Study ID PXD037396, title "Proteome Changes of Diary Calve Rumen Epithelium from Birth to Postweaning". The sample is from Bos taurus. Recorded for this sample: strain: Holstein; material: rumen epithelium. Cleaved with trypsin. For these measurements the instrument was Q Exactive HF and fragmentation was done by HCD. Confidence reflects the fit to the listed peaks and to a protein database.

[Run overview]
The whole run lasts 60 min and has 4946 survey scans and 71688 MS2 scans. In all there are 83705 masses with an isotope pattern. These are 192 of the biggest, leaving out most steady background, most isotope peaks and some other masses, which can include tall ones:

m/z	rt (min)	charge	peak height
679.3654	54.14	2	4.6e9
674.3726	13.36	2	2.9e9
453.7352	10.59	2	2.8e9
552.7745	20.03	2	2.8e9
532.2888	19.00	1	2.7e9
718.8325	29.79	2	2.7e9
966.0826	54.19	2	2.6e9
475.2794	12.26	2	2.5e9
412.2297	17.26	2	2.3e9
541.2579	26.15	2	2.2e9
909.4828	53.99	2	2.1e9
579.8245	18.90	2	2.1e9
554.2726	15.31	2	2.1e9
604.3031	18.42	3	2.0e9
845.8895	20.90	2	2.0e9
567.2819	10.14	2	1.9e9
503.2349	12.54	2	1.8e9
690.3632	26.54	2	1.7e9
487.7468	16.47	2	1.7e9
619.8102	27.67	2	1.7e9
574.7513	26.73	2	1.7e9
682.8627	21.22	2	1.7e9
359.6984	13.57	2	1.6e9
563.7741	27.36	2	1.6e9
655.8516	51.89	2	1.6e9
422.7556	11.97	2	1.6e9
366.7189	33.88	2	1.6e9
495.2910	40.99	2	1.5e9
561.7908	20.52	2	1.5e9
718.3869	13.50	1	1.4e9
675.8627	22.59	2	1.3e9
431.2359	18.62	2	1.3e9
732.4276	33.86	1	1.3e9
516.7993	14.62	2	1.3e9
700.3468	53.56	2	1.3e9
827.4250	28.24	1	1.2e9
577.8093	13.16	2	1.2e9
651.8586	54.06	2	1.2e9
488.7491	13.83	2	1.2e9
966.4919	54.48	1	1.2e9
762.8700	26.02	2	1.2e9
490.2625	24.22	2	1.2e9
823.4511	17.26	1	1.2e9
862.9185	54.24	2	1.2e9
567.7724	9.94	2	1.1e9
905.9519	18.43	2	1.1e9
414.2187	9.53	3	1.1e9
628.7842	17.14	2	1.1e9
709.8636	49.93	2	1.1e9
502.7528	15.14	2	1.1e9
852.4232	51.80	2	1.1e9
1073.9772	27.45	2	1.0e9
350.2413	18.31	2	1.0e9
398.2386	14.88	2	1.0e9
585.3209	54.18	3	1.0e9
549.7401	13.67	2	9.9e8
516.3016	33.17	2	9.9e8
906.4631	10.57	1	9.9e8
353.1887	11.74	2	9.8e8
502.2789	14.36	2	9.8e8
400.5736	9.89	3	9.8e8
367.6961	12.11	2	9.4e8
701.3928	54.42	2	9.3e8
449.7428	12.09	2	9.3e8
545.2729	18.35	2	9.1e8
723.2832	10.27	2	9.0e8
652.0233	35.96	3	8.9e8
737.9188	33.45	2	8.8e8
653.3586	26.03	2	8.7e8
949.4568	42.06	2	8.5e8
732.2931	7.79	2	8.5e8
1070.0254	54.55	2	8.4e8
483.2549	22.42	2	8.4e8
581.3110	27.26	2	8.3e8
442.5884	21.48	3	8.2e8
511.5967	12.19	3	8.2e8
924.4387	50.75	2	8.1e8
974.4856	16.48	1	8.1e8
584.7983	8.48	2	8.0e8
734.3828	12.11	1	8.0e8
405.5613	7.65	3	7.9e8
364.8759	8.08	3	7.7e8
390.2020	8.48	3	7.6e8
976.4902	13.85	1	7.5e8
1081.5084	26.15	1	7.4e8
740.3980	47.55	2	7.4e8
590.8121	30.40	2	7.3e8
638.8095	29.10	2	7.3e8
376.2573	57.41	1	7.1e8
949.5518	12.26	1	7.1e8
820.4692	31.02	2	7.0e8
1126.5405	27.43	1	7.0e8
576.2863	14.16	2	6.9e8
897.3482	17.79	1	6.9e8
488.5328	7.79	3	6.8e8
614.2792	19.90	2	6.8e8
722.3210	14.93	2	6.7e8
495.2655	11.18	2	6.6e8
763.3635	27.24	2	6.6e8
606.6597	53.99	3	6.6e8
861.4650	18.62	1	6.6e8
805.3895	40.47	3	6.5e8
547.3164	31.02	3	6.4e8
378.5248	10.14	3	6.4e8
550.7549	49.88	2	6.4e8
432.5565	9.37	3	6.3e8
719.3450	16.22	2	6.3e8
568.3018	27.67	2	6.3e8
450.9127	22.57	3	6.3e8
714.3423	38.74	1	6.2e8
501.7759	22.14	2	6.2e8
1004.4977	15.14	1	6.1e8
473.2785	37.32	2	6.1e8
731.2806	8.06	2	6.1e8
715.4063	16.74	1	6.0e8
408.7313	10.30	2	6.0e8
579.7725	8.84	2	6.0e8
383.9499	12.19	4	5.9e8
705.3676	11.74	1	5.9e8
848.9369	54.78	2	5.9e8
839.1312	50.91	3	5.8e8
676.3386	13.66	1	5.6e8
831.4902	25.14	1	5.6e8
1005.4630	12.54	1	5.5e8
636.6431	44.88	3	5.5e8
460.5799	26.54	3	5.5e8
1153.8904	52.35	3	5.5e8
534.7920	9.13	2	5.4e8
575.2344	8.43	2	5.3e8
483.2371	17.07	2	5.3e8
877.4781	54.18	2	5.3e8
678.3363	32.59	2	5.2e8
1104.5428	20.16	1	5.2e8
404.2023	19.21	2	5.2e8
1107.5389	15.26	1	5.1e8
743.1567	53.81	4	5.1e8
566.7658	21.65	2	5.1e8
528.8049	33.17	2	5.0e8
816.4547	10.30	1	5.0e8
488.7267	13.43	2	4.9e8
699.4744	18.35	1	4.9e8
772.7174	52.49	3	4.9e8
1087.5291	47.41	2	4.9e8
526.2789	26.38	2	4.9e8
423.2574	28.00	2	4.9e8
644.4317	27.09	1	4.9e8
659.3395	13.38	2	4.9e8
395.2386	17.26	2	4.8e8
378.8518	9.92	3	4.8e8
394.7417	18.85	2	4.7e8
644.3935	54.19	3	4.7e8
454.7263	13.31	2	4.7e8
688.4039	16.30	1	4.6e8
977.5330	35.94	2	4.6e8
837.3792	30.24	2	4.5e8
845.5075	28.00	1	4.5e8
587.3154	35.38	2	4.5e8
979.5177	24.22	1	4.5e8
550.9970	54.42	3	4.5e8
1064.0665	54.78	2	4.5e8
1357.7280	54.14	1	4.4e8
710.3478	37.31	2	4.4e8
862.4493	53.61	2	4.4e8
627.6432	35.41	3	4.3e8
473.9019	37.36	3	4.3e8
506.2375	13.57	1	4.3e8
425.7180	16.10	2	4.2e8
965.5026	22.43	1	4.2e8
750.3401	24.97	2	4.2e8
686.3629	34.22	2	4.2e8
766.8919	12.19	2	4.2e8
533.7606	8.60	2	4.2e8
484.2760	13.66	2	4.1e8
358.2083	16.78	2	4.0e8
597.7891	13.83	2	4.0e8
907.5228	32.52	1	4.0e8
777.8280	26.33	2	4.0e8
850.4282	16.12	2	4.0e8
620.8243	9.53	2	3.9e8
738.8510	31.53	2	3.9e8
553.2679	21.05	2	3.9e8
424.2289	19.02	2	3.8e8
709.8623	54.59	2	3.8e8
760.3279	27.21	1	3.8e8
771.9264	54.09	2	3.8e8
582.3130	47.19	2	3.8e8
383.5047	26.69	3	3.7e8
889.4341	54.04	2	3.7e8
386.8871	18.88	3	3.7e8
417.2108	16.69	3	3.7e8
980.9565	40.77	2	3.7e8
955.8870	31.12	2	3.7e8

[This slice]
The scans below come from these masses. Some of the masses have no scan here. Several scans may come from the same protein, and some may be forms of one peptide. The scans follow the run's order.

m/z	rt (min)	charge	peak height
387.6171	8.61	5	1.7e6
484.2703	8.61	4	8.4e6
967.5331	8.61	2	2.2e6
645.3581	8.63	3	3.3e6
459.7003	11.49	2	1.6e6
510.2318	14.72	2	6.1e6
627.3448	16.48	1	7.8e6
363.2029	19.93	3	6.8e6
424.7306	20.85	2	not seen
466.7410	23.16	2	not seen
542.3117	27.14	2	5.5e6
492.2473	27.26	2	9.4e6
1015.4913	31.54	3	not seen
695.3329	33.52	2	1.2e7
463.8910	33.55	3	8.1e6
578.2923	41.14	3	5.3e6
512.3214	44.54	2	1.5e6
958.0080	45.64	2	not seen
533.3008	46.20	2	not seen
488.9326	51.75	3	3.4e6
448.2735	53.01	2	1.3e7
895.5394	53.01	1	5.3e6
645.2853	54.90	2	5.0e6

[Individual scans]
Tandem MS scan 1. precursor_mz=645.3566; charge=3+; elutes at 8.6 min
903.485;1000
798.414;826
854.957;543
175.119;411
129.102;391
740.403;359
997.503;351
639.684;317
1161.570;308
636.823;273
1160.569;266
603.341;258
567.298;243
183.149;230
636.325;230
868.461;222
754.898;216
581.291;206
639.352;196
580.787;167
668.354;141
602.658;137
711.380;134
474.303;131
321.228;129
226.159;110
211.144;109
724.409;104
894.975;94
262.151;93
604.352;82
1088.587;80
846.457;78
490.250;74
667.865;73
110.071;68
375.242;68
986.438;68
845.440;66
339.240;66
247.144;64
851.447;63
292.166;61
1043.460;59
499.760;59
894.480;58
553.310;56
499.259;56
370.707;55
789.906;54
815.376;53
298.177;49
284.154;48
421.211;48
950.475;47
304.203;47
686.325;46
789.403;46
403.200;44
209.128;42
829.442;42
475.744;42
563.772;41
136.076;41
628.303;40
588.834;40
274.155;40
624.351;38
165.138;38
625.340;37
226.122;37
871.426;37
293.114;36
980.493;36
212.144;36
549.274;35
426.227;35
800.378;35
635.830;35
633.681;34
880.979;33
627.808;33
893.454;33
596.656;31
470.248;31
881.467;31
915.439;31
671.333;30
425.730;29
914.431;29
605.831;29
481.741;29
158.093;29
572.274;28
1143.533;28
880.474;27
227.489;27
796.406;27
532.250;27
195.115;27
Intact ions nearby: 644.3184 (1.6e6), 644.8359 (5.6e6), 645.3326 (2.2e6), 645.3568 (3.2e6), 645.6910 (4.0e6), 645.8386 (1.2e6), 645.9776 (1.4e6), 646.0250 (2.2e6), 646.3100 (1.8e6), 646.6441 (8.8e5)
Assignments: 175.119 [y1], 724.409 [y6], 553.310 [y9^2], 588.834 [y10^2], 624.351 [y11^2], 667.865 [y12^2], 711.380 [y13^2], 754.898 [y14^2], 798.414 [y15^2], 854.957 [y16^2], 903.485 [y17^2], 602.658 [y17^3], 339.240 [b3], 829.442 [b9], 605.831 [b12^2], 880.474 [b17^2], 158.093 [y1-NH3], 1088.587 [y9-NH3], 789.403 [y15-H2O^2], 789.906 [y15-NH3^2], 894.480 [y17-H2O^2], 894.975 [y17-NH3^2], 209.128 [b2-NH3], 321.228 [b3-H2O], 639.352 [precursor-H2O^3], 639.684 [precursor-NH3^3], 183.149 [int(PL-CO)], 211.144 [int(PL)], 298.177 [int(PLS)], 110.071 [imm H], 880.979 [b17^2 isotope]
Likeliest peptide: KPLSSSSAAPQRPITTHR (prob. 99%)
Probable co-eluting peptide: KVQAEDEADGPQTPHASR (3+, m/z 645.97): 262.151 [y2], 470.248 [y4], 567.298 [y5], 671.333 [b6], 796.406 [y7], 800.378 [b7], 893.454 [y8], 950.475 [y9], 986.438 [b9], 1043.460 [b10]

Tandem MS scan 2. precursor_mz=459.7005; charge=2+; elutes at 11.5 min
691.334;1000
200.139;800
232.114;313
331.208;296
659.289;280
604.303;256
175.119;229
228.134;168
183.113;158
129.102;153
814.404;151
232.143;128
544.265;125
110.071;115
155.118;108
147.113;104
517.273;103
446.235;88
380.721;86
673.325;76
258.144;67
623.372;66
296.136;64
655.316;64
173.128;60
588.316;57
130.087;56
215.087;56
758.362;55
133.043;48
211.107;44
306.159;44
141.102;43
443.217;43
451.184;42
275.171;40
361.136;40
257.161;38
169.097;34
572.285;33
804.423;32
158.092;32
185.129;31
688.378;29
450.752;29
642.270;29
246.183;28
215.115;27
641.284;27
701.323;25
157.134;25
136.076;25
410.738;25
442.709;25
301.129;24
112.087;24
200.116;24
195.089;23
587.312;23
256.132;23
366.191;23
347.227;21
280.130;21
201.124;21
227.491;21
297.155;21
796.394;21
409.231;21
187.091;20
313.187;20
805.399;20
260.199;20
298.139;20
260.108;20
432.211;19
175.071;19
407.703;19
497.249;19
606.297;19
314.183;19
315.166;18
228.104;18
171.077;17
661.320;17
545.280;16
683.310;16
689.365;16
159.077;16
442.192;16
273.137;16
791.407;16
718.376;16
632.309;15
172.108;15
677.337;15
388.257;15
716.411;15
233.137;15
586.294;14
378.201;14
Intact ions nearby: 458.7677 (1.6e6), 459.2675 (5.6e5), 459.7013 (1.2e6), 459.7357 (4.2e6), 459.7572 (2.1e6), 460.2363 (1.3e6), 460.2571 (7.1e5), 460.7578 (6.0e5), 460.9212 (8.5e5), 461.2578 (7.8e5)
Assignments: no assignments
Likeliest peptide: none found

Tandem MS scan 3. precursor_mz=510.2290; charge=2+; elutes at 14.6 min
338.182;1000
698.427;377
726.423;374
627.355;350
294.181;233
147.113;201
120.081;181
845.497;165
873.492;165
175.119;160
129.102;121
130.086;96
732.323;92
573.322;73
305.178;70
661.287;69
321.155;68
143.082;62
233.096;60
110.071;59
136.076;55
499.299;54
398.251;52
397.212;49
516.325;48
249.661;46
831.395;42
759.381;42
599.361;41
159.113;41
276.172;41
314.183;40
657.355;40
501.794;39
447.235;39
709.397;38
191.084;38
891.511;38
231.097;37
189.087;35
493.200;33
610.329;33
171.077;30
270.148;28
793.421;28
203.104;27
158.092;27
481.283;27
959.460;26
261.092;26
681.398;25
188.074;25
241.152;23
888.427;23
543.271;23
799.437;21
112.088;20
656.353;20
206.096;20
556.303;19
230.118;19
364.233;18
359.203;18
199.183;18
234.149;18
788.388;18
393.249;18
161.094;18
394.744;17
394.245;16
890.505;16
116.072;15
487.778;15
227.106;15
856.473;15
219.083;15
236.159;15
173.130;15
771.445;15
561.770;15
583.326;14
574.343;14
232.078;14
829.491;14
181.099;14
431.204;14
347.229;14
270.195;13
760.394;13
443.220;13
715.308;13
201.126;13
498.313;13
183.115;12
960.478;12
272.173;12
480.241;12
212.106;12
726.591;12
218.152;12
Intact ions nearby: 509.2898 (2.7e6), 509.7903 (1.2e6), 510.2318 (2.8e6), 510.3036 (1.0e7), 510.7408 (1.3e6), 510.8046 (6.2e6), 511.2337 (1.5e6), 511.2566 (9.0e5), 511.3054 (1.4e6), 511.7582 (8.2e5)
Assignments: 175.119 [y1], 272.173 [y2], 556.303 [y4], 657.355 [y5], 788.388 [y6], 232.078 [b2], 158.092 [y1-NH3], 110.071 [imm H], 112.088 [imm R-NH3], 120.081 [imm F]
Likeliest peptide: AC[+57.0215]MTHFPR (prob. 90%)

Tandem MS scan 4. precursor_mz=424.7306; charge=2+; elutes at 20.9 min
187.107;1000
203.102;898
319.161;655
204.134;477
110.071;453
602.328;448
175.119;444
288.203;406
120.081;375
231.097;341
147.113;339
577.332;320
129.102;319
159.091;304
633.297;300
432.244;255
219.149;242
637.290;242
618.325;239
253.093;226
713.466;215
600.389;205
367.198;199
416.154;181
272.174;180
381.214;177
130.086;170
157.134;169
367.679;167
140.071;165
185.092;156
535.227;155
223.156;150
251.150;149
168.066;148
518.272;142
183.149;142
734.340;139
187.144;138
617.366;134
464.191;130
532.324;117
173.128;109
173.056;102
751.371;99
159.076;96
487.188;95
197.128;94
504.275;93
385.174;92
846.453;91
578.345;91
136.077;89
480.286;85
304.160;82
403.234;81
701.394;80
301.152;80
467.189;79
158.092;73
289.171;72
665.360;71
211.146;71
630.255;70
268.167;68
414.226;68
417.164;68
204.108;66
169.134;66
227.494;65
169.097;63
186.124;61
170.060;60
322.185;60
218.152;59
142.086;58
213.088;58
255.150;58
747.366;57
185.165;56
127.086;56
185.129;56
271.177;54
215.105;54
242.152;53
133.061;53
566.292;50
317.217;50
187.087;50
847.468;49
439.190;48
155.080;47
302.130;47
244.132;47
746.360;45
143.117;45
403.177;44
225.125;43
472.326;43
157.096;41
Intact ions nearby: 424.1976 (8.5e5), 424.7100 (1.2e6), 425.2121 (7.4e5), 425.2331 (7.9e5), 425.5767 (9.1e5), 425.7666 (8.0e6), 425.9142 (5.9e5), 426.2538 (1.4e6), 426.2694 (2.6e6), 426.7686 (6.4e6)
Assignments: 175.119 [y1], 602.328 [y5], 701.394 [y6], 304.160 [b3], 158.092 [y1-NH3], 219.149 [a2], 120.081 [imm F]
Likeliest peptide: FVGLQER (prob. 75%); alternatively TEITDLR isolated at M+1 (prob. 5%)
The fragments do not clearly separate these candidates.
Probable co-eluting peptide: TEWLDGK (2+, m/z 424.71): 147.113 [y1], 204.134 [y2], 231.097 [b2], 319.161 [y3], 432.244 [y4], 618.325 [y5], 747.366 [y6]

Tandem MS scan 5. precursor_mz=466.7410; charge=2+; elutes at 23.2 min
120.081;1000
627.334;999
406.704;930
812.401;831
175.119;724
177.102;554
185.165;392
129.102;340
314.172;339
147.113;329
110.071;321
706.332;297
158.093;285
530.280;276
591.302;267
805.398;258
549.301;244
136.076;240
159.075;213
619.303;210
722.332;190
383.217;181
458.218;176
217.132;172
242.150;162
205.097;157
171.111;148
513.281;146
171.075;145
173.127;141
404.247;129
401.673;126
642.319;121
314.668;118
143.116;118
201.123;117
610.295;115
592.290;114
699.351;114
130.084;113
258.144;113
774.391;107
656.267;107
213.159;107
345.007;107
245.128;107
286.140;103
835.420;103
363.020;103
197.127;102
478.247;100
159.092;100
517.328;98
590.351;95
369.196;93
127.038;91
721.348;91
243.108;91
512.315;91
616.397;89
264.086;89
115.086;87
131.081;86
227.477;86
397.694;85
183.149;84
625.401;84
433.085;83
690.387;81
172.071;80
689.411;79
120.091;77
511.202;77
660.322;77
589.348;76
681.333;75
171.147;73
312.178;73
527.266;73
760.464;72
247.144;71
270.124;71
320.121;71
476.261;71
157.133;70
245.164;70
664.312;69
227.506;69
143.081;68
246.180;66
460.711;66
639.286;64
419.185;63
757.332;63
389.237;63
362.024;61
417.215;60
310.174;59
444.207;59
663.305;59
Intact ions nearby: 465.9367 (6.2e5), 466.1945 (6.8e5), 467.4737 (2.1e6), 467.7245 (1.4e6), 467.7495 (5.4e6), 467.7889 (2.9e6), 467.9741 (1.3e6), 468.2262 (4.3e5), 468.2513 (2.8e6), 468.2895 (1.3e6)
Assignments: 175.119 [y1], 312.178 [y2], 383.217 [y3], 530.280 [y4], 627.334 [y5], 314.172 [y5^2], 774.391 [y6], 159.075 [b2], 158.093 [y1-NH3], 131.081 [a2], 110.071 [imm H], 120.081 [imm F]
Likeliest peptide: SAFPFAHR (prob. 99%)
Probable co-eluting peptide: LSHANSAVVLSAVK (3+, m/z 465.94): 147.113 [y1], 201.123 [b2], 246.180 [y2], 404.247 [y4], 610.295 [b6], 616.397 [y6], 681.333 [b7]

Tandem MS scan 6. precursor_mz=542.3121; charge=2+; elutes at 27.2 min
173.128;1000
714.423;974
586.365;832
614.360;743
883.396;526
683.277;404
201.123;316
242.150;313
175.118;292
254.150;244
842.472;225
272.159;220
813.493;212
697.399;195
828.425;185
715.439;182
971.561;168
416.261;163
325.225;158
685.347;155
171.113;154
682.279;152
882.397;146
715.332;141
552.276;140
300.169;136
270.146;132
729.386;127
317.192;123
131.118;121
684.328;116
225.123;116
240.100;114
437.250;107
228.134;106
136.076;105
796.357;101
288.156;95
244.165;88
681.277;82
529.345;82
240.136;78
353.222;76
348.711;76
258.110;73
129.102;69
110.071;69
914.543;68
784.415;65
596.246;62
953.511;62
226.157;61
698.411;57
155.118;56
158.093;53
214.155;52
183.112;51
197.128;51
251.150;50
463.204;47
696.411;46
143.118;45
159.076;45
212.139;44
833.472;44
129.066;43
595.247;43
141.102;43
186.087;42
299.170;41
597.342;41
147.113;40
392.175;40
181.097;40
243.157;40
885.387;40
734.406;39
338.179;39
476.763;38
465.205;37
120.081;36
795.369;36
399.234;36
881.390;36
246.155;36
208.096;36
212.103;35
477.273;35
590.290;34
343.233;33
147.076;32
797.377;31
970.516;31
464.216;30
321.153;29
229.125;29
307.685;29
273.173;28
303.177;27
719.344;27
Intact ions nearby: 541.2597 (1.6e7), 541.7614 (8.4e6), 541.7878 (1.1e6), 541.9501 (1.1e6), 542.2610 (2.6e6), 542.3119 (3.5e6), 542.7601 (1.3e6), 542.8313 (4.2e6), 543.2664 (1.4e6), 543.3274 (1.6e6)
Assignments: 175.118 [y1], 416.261 [y3], 614.360 [y5], 307.685 [y5^2], 842.472 [y7], 242.150 [b2], 158.093 [y1-NH3], 399.234 [y3-NH3], 597.342 [y5-NH3], 299.170 [y5-NH3^2], 953.511 [y8-NH3], 476.763 [y8-H2O^2], 225.123 [b2-NH3], 214.155 [a2]
Likeliest peptide: LQDLPTQLR (prob. 95%)
Probable co-eluting peptide: SISISMAGC[+57.0215]R (2+, m/z 541.26): 201.123 [b2], 288.156 [b3], 463.204 [y4], 681.277 [y6], 881.390 [y8]

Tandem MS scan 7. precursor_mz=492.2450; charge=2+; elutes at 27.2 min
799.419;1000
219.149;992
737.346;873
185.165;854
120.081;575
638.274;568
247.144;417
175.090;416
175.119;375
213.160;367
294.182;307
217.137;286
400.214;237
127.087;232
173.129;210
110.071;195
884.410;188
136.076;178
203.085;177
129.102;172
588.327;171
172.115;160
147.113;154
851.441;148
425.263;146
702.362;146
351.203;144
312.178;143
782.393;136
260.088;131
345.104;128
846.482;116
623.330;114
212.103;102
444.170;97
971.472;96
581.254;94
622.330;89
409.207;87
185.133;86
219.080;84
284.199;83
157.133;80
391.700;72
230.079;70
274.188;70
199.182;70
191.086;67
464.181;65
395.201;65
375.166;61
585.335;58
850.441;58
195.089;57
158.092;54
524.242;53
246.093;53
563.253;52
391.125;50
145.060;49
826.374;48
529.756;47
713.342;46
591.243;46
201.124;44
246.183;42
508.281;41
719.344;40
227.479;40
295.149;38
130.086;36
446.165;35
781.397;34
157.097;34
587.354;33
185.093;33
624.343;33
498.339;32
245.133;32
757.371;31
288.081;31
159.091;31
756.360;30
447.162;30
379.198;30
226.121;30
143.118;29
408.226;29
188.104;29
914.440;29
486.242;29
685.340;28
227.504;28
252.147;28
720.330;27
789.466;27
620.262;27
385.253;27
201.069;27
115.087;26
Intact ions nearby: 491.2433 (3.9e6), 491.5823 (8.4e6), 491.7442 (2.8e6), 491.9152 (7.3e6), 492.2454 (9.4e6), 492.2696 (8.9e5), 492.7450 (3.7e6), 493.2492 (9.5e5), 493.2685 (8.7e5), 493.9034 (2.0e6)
Assignments: 147.113 [y1], 294.182 [y2], 409.207 [y3], 524.242 [y4], 581.254 [y5], 638.274 [y6], 737.346 [y7], 884.410 [y8], 247.144 [b2], 129.102 [y1-H2O], 130.086 [y1-NH3], 563.253 [y5-H2O], 620.262 [y6-H2O], 719.344 [y7-H2O], 720.330 [y7-NH3], 219.149 [a2], 288.081 [int(GDD)], 345.104 [int(GGDD)], 120.081 [imm F]
Likeliest peptide: VFVGGDDFK (prob. 99%)
Probable co-eluting peptide: HGSLGFLPR (2+, m/z 492.27): 175.119 [y1], 195.089 [b2], 385.253 [y3], 395.201 [b4], 789.466 [y7], 846.482 [y8]

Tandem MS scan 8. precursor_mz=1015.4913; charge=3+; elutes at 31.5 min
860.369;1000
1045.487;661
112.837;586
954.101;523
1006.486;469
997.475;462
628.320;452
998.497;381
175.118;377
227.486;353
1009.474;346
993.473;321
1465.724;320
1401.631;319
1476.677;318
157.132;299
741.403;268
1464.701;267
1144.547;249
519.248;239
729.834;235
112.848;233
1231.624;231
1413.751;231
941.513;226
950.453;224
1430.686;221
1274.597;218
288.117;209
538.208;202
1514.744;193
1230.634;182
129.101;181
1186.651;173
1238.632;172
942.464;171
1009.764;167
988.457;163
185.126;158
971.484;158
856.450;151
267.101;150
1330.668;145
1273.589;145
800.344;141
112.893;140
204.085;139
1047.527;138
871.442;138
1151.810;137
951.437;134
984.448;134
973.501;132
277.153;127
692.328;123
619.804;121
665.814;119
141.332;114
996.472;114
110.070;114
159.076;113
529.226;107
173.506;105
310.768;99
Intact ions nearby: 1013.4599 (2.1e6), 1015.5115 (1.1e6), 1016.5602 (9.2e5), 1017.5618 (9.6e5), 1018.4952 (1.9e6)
Assignments: 175.118 [y1], 519.248 [y5], 860.369 [y8], 988.457 [y9], 1045.487 [y10], 1144.547 [y11], 1273.589 [y12], 185.126 [b2], 1009.474 [b10], 1401.631 [b14], 1514.744 [b15], 950.453 [b18^2], 692.328 [b14-H2O^2], 157.132 [a2], 288.117 [int(ESA)], 1274.597 [y12 isotope]
Likeliest peptide: ALPGAARPC[+57.0215]DSGTFIQQEVGKPEDESAGR isolated at M+1 (prob. 90%)

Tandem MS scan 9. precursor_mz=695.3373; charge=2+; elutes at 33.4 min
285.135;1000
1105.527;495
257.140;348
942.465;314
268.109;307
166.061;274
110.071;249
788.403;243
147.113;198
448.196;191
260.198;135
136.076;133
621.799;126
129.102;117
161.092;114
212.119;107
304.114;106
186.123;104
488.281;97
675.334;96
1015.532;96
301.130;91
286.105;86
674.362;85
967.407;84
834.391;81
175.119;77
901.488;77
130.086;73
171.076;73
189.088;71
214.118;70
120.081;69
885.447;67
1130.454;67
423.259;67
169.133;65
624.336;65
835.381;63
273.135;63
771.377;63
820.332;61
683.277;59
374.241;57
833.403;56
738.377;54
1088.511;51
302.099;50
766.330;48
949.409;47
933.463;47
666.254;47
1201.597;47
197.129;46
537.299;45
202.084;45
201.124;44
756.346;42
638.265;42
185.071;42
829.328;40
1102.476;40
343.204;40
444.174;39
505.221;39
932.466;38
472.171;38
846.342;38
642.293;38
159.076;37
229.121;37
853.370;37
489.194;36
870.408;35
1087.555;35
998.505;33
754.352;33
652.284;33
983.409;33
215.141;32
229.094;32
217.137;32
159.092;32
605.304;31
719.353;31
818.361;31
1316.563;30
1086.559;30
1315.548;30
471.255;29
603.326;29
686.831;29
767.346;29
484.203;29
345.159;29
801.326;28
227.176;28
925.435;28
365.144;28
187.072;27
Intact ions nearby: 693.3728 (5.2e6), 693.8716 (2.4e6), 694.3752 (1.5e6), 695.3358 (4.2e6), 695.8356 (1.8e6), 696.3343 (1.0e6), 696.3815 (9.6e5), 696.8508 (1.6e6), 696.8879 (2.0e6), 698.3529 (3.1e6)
Assignments: 147.113 [y1], 260.198 [y2], 423.259 [y3], 537.299 [y4], 624.336 [y5], 738.377 [y6], 885.447 [y7], 942.465 [y8], 1105.527 [y9], 621.799 [y10^2], 285.135 [b2], 448.196 [b3], 505.221 [b4], 652.284 [b5], 766.330 [b6], 853.370 [b7], 967.407 [b8], 484.203 [b8^2], 1130.454 [b9], 129.102 [y1-H2O], 130.086 [y1-NH3], 925.435 [y8-NH3], 1088.511 [y9-NH3], 257.140 [a2], 1102.476 [a9], 202.084 [int(NS)], 273.135 [int(HY-CO)], 301.130 [int(HY)], 365.144 [int(SNY)], 110.071 [imm H], 120.081 [imm F], 136.076 [imm Y]
Likeliest peptide: FHYGFNSNYLK (prob. 99%)

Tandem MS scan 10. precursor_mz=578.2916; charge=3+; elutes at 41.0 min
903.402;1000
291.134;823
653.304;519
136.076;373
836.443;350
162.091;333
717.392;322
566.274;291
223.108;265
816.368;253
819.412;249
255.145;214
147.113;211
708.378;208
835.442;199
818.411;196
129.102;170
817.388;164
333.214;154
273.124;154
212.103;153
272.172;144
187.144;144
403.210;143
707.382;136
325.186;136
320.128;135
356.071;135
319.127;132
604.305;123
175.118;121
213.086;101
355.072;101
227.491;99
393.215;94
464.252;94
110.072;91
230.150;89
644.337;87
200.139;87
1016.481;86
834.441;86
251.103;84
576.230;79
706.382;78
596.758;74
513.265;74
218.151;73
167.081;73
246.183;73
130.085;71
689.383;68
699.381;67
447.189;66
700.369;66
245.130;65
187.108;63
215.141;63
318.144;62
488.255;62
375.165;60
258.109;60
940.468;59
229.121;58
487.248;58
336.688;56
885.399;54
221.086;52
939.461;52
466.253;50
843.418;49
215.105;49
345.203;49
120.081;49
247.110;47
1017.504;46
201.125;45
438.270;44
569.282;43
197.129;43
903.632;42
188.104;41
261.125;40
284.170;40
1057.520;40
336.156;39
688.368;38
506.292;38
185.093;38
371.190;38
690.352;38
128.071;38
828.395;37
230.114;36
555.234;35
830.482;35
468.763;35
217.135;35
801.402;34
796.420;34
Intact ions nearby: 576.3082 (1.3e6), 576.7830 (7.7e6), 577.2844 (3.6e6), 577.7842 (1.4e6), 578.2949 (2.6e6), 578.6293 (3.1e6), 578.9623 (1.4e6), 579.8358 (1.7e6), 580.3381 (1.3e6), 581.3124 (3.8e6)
Assignments: 175.118 [y1], 272.172 [y2], 403.210 [y3], 566.274 [y4], 653.304 [y5], 816.368 [y6], 903.402 [y7], 1016.481 [y8], 230.150 [b2], 393.215 [b3], 604.305 [b5], 717.392 [b6], 830.482 [b7], 255.145 [y2-NH3], 885.399 [y7-H2O], 188.104 [b3-H2O^2], 699.381 [b6-H2O], 700.369 [b6-NH3], 325.186 [int(PNL)], 375.165 [int(YPN)], 438.270 [int(PNLI)], 688.368 [int(PNLISY)], 136.076 [imm Y]
Likeliest peptide: TKYPNLISYSYMPR (prob. 99%)

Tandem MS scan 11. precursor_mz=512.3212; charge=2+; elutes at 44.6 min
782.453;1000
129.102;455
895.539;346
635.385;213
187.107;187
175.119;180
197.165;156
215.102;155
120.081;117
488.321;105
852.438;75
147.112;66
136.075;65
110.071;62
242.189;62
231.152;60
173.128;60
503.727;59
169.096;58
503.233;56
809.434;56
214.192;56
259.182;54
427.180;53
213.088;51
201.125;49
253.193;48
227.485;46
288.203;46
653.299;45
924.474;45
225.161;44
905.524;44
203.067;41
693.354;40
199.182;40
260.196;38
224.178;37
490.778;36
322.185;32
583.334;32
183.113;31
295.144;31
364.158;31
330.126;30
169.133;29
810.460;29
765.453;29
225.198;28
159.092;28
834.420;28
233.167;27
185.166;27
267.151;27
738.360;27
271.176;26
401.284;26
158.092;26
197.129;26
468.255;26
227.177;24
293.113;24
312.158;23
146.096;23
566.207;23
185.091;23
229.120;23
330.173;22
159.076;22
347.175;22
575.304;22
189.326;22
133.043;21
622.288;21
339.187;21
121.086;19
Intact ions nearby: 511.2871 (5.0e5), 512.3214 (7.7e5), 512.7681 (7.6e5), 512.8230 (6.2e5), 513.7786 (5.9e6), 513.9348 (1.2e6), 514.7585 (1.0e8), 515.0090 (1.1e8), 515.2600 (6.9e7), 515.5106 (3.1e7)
Assignments: 175.119 [y1], 288.203 [y2], 401.284 [y3], 488.321 [y4], 635.385 [y5], 782.453 [y6], 895.539 [y7], 242.189 [b2], 158.092 [y1-NH3], 271.176 [y2-NH3], 224.178 [b2-H2O], 225.161 [b2-NH3], 214.192 [a2], 173.128 [int(SL-CO)], 183.113 [int(SL-H2O)], 199.182 [int(LL-CO)], 201.125 [int(SL)], 227.177 [int(LL)], 267.151 [int(FF-CO)], 295.144 [int(FF)], 120.081 [imm F], 121.086 [imm F isotope]
Likeliest peptide: KIFFSLLR (prob. 99%)

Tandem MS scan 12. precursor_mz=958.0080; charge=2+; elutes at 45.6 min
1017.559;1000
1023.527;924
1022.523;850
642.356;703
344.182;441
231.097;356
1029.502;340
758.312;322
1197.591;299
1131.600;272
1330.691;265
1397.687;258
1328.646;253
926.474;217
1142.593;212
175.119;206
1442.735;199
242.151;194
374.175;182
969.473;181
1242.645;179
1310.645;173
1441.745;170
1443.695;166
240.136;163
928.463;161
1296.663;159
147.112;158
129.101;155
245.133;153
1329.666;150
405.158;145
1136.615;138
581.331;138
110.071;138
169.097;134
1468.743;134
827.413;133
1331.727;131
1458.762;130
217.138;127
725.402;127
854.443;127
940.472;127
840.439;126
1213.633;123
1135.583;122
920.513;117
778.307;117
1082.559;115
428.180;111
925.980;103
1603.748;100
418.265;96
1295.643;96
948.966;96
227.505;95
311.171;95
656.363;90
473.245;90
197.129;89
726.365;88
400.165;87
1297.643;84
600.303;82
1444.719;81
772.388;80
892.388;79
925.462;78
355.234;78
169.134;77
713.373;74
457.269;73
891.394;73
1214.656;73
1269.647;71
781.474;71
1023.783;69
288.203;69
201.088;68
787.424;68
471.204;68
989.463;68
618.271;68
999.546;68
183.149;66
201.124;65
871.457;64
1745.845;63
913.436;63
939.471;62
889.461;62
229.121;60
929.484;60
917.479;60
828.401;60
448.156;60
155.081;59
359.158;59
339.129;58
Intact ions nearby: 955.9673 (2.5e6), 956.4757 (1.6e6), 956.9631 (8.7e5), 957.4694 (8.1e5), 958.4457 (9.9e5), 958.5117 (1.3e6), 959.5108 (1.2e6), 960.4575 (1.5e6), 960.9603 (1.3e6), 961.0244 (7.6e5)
Assignments: 147.112 [y1], 418.265 [y4], 581.331 [y5], 920.513 [y8], 1017.559 [y9], 1131.600 [y10], 1330.691 [y12], 1458.762 [y13], 231.097 [b2], 344.182 [b3], 457.269 [b4], 656.363 [b6], 129.101 [y1-H2O], 201.124 [y2-NH3], 999.546 [y9-H2O], 1242.645 [y11-NH3], 1441.745 [y13-NH3], 355.234 [int(LLQ)], 600.303 [int(PPELY)]
Likeliest peptide: TELLQAQNPPELYLSAK (prob. 99%)

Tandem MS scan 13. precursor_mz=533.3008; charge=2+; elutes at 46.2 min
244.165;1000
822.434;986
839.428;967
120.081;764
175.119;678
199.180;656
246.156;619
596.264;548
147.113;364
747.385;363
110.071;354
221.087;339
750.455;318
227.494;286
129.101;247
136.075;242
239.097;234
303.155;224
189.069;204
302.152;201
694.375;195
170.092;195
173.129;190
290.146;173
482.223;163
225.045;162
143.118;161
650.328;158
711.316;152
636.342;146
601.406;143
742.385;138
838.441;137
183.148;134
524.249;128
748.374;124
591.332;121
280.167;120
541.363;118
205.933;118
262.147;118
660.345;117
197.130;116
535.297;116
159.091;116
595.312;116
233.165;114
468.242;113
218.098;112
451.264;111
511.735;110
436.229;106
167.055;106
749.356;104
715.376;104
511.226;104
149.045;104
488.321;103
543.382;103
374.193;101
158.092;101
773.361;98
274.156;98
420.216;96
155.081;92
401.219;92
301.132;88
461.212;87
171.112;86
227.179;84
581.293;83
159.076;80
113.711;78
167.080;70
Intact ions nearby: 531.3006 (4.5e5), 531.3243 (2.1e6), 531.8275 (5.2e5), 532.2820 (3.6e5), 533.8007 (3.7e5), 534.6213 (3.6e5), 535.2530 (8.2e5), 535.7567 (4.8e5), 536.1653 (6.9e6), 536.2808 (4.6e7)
Assignments: 147.113 [y1], 244.165 [y2], 482.223 [y4], 595.312 [y5], 742.385 [y6], 839.428 [y7], 420.216 [y7^2], 227.179 [b2], 822.434 [b7], 129.101 [y1-H2O], 468.242 [y8-NH3^2], 199.180 [a2], 120.081 [imm F]
Likeliest peptide: IIPFLTDPK, carrying a sodium ion in place of a proton (+21.982 Da) at an undetermined site (prob. 90%)

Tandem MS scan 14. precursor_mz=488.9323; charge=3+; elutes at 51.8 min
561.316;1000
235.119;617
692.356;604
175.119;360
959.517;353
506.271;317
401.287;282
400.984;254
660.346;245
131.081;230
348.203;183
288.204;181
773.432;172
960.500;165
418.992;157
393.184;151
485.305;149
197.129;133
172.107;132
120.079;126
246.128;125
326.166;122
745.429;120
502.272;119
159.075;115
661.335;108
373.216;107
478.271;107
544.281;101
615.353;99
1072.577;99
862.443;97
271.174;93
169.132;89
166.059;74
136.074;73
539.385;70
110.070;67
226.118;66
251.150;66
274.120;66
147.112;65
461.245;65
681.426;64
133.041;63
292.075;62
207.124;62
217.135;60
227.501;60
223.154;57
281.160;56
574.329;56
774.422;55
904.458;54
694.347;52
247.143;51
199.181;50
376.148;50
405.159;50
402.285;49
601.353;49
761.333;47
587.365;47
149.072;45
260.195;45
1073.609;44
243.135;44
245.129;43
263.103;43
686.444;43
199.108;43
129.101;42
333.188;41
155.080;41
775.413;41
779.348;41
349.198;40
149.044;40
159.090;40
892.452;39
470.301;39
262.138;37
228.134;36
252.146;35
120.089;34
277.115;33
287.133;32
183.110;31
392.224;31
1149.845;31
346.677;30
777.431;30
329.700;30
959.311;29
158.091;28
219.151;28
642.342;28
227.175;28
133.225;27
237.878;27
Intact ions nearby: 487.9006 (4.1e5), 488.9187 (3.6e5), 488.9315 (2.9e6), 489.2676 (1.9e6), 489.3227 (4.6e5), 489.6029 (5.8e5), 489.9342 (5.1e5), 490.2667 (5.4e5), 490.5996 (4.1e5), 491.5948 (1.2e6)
Assignments: 175.119 [y1], 288.204 [y2], 401.287 [y3], 561.316 [y4], 281.160 [y4^2], 692.356 [y5], 346.677 [y5^2], 959.517 [y8], 159.075 [b2], 393.184 [b4], 506.271 [b5], 660.346 [b7], 773.432 [b8], 904.458 [b9], 158.091 [y1-NH3], 271.174 [y2-NH3], 544.281 [y4-NH3], 642.342 [b7-H2O], 131.081 [a2], 228.134 [a3], 745.429 [a8], 155.080 [int(PG)], 199.181 [int(LL-CO)], 207.124 [int(PH-CO)], 217.135 [int(LM-CO)], 223.154 [int(HL-CO)], 227.175 [int(LL)], 235.119 [int(PH)], 245.129 [int(LM)], 246.128 [int(C[+57.0215]L-CO)], 251.150 [int(HL)], 274.120 [int(C[+57.0215]L)], 292.075 [int(MC[+57.0215])], 348.203 [int(PHL)], 405.159 [int(LMC[+57.0215])], 502.272 [int(PHLPG)], 110.070 [imm H], 133.041 [imm C(cam)]
Likeliest peptide: SAPHLPGLMC[+57.0215]LLR (prob. 99%)

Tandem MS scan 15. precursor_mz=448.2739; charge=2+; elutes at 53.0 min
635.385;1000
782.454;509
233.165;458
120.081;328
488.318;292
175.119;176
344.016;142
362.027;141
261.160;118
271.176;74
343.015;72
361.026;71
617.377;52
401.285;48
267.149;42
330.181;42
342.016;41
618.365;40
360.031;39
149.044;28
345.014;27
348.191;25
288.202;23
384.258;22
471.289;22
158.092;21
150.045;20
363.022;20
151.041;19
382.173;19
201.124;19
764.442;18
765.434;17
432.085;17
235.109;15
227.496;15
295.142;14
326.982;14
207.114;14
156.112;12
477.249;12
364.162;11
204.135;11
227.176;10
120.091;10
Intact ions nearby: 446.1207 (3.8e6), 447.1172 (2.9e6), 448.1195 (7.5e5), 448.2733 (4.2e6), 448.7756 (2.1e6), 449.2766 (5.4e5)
Relative to scan 11, this peptide measures about 128.09 Da lighter. Recurring here: that scan's y1, y2, y3, y4, y5 and y6.
Assignments: 175.119 [y1], 288.202 [y2], 401.285 [y3], 488.318 [y4], 635.385 [y5], 782.454 [y6], 261.160 [b2], 158.092 [y1-NH3], 271.176 [y2-NH3], 384.258 [y3-NH3], 471.289 [y4-NH3], 617.377 [y5-H2O], 618.365 [y5-NH3], 764.442 [y6-H2O], 765.434 [y6-NH3], 477.249 [b4-H2O], 233.165 [a2], 201.124 [int(SL)], 207.114 [int(FS-CO)], 227.176 [int(LL)], 235.109 [int(FS)], 267.149 [int(FF-CO)], 295.142 [int(FF)], 330.181 [int(FSL-H2O)], 348.191 [int(FSL)], 364.162 [int(FFS-H2O)], 382.173 [int(FFS)], 120.081 [imm F]
Likeliest peptide: IFFSLLR (prob. 98%)

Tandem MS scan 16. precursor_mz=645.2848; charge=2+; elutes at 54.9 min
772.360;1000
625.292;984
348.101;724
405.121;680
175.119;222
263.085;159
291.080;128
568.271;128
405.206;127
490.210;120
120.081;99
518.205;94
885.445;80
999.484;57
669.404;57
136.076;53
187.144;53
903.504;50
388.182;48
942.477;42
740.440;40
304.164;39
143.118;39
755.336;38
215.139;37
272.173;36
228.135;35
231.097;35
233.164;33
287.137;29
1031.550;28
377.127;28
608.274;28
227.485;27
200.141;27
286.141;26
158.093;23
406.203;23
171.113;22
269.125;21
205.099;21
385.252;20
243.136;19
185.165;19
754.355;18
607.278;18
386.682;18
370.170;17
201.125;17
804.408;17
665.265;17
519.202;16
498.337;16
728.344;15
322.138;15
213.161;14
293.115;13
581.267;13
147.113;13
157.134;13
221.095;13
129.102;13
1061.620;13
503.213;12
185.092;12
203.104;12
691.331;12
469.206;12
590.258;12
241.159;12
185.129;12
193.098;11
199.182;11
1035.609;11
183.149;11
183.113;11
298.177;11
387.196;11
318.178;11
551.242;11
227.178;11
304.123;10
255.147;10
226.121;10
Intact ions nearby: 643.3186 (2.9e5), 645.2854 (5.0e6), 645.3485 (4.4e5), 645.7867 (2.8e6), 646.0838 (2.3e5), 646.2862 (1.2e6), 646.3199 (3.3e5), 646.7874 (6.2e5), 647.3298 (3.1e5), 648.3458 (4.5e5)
Assignments: 175.119 [y1], 304.164 [y2], 405.206 [y3], 568.271 [y4], 625.292 [y5], 772.360 [y6], 386.682 [y6^2], 885.445 [y7], 942.477 [y8], 999.484 [y9], 291.080 [b2], 348.101 [b3], 405.121 [b4], 518.205 [b5], 665.265 [b6], 158.093 [y1-NH3], 287.137 [y2-NH3], 387.196 [y3-H2O], 388.182 [y3-NH3], 551.242 [y4-NH3], 607.278 [y5-H2O], 608.274 [y5-NH3], 754.355 [y6-H2O], 755.336 [y6-NH3], 263.085 [a2], 377.127 [a4], 490.210 [a5], 143.118 [int(GL-CO)], 171.113 [int(GL)], 203.104 [int(TE-CO)], 228.135 [int(GGL)], 231.097 [int(TE)], 318.178 [int(GLF)], 322.138 [int(GYT)], 469.206 [int(FGYT)], 120.081 [imm F], 136.076 [imm Y]
Likeliest peptide: C[+39.9949]FGGLFGYTER (prob. 75%)

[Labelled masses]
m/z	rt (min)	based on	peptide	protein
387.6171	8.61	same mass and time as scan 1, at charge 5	KPLSSSSAAPQRPITTHR	MAPRE1
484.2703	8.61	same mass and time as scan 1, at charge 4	KPLSSSSAAPQRPITTHR	MAPRE1
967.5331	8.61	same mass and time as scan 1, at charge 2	KPLSSSSAAPQRPITTHR	MAPRE1
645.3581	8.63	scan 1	KPLSSSSAAPQRPITTHR	MAPRE1
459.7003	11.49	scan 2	unlabelled	-
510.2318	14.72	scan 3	AC[+57.0215]MTHFPR	PELP1
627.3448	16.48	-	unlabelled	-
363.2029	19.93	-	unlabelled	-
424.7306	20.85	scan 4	FVGLQER (uncertain)	EPHX1, if the peptide is right
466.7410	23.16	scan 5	SAFPFAHR	PPCS
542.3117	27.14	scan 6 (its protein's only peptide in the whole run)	LQDLPTQLR	ZNF175 (rests on one peptide)
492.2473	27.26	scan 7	VFVGGDDFK	ISYNA1
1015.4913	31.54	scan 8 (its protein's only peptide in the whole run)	ALPGAARPC[+57.0215]DSGTFIQQEVGKPEDESAGR isolated at M+1	SEC16A (rests on one peptide)
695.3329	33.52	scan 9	FHYGFNSNYLK	EPHX1
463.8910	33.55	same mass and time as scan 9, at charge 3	FHYGFNSNYLK	EPHX1
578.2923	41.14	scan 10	TKYPNLISYSYMPR	EPHX1
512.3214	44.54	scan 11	KIFFSLLR	EPHX1
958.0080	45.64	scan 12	TELLQAQNPPELYLSAK	BAG5
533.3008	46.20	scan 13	IIPFLTDPK with a sodium ion in place of a proton (+21.982 Da); the site is not settled	EPHX1
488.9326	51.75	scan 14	SAPHLPGLMC[+57.0215]LLR	PELP1
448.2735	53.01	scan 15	IFFSLLR	EPHX1
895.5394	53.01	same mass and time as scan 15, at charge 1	IFFSLLR	EPHX1
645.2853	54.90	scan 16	C[+39.9949]FGGLFGYTER (uncertain)	EPHX1, if the peptide is right

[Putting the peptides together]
- Scans 3 and 14: 2 peptides of Proline, glutamate and leucine rich protein 1 (PELP1, E1BDV5). These scans cover residues 163-175 and 302-309 of its 1217 residues.
- Scans 9, 10, 11, 13 and 15: 5 peptides of Epoxide hydrolase 1 (EPHX1, A0A3Q1M9R4). These scans cover residues 140-150, 219-227, 346-353 and 470-483 of its 510 residues. Scans 4 and 16 may belong here too.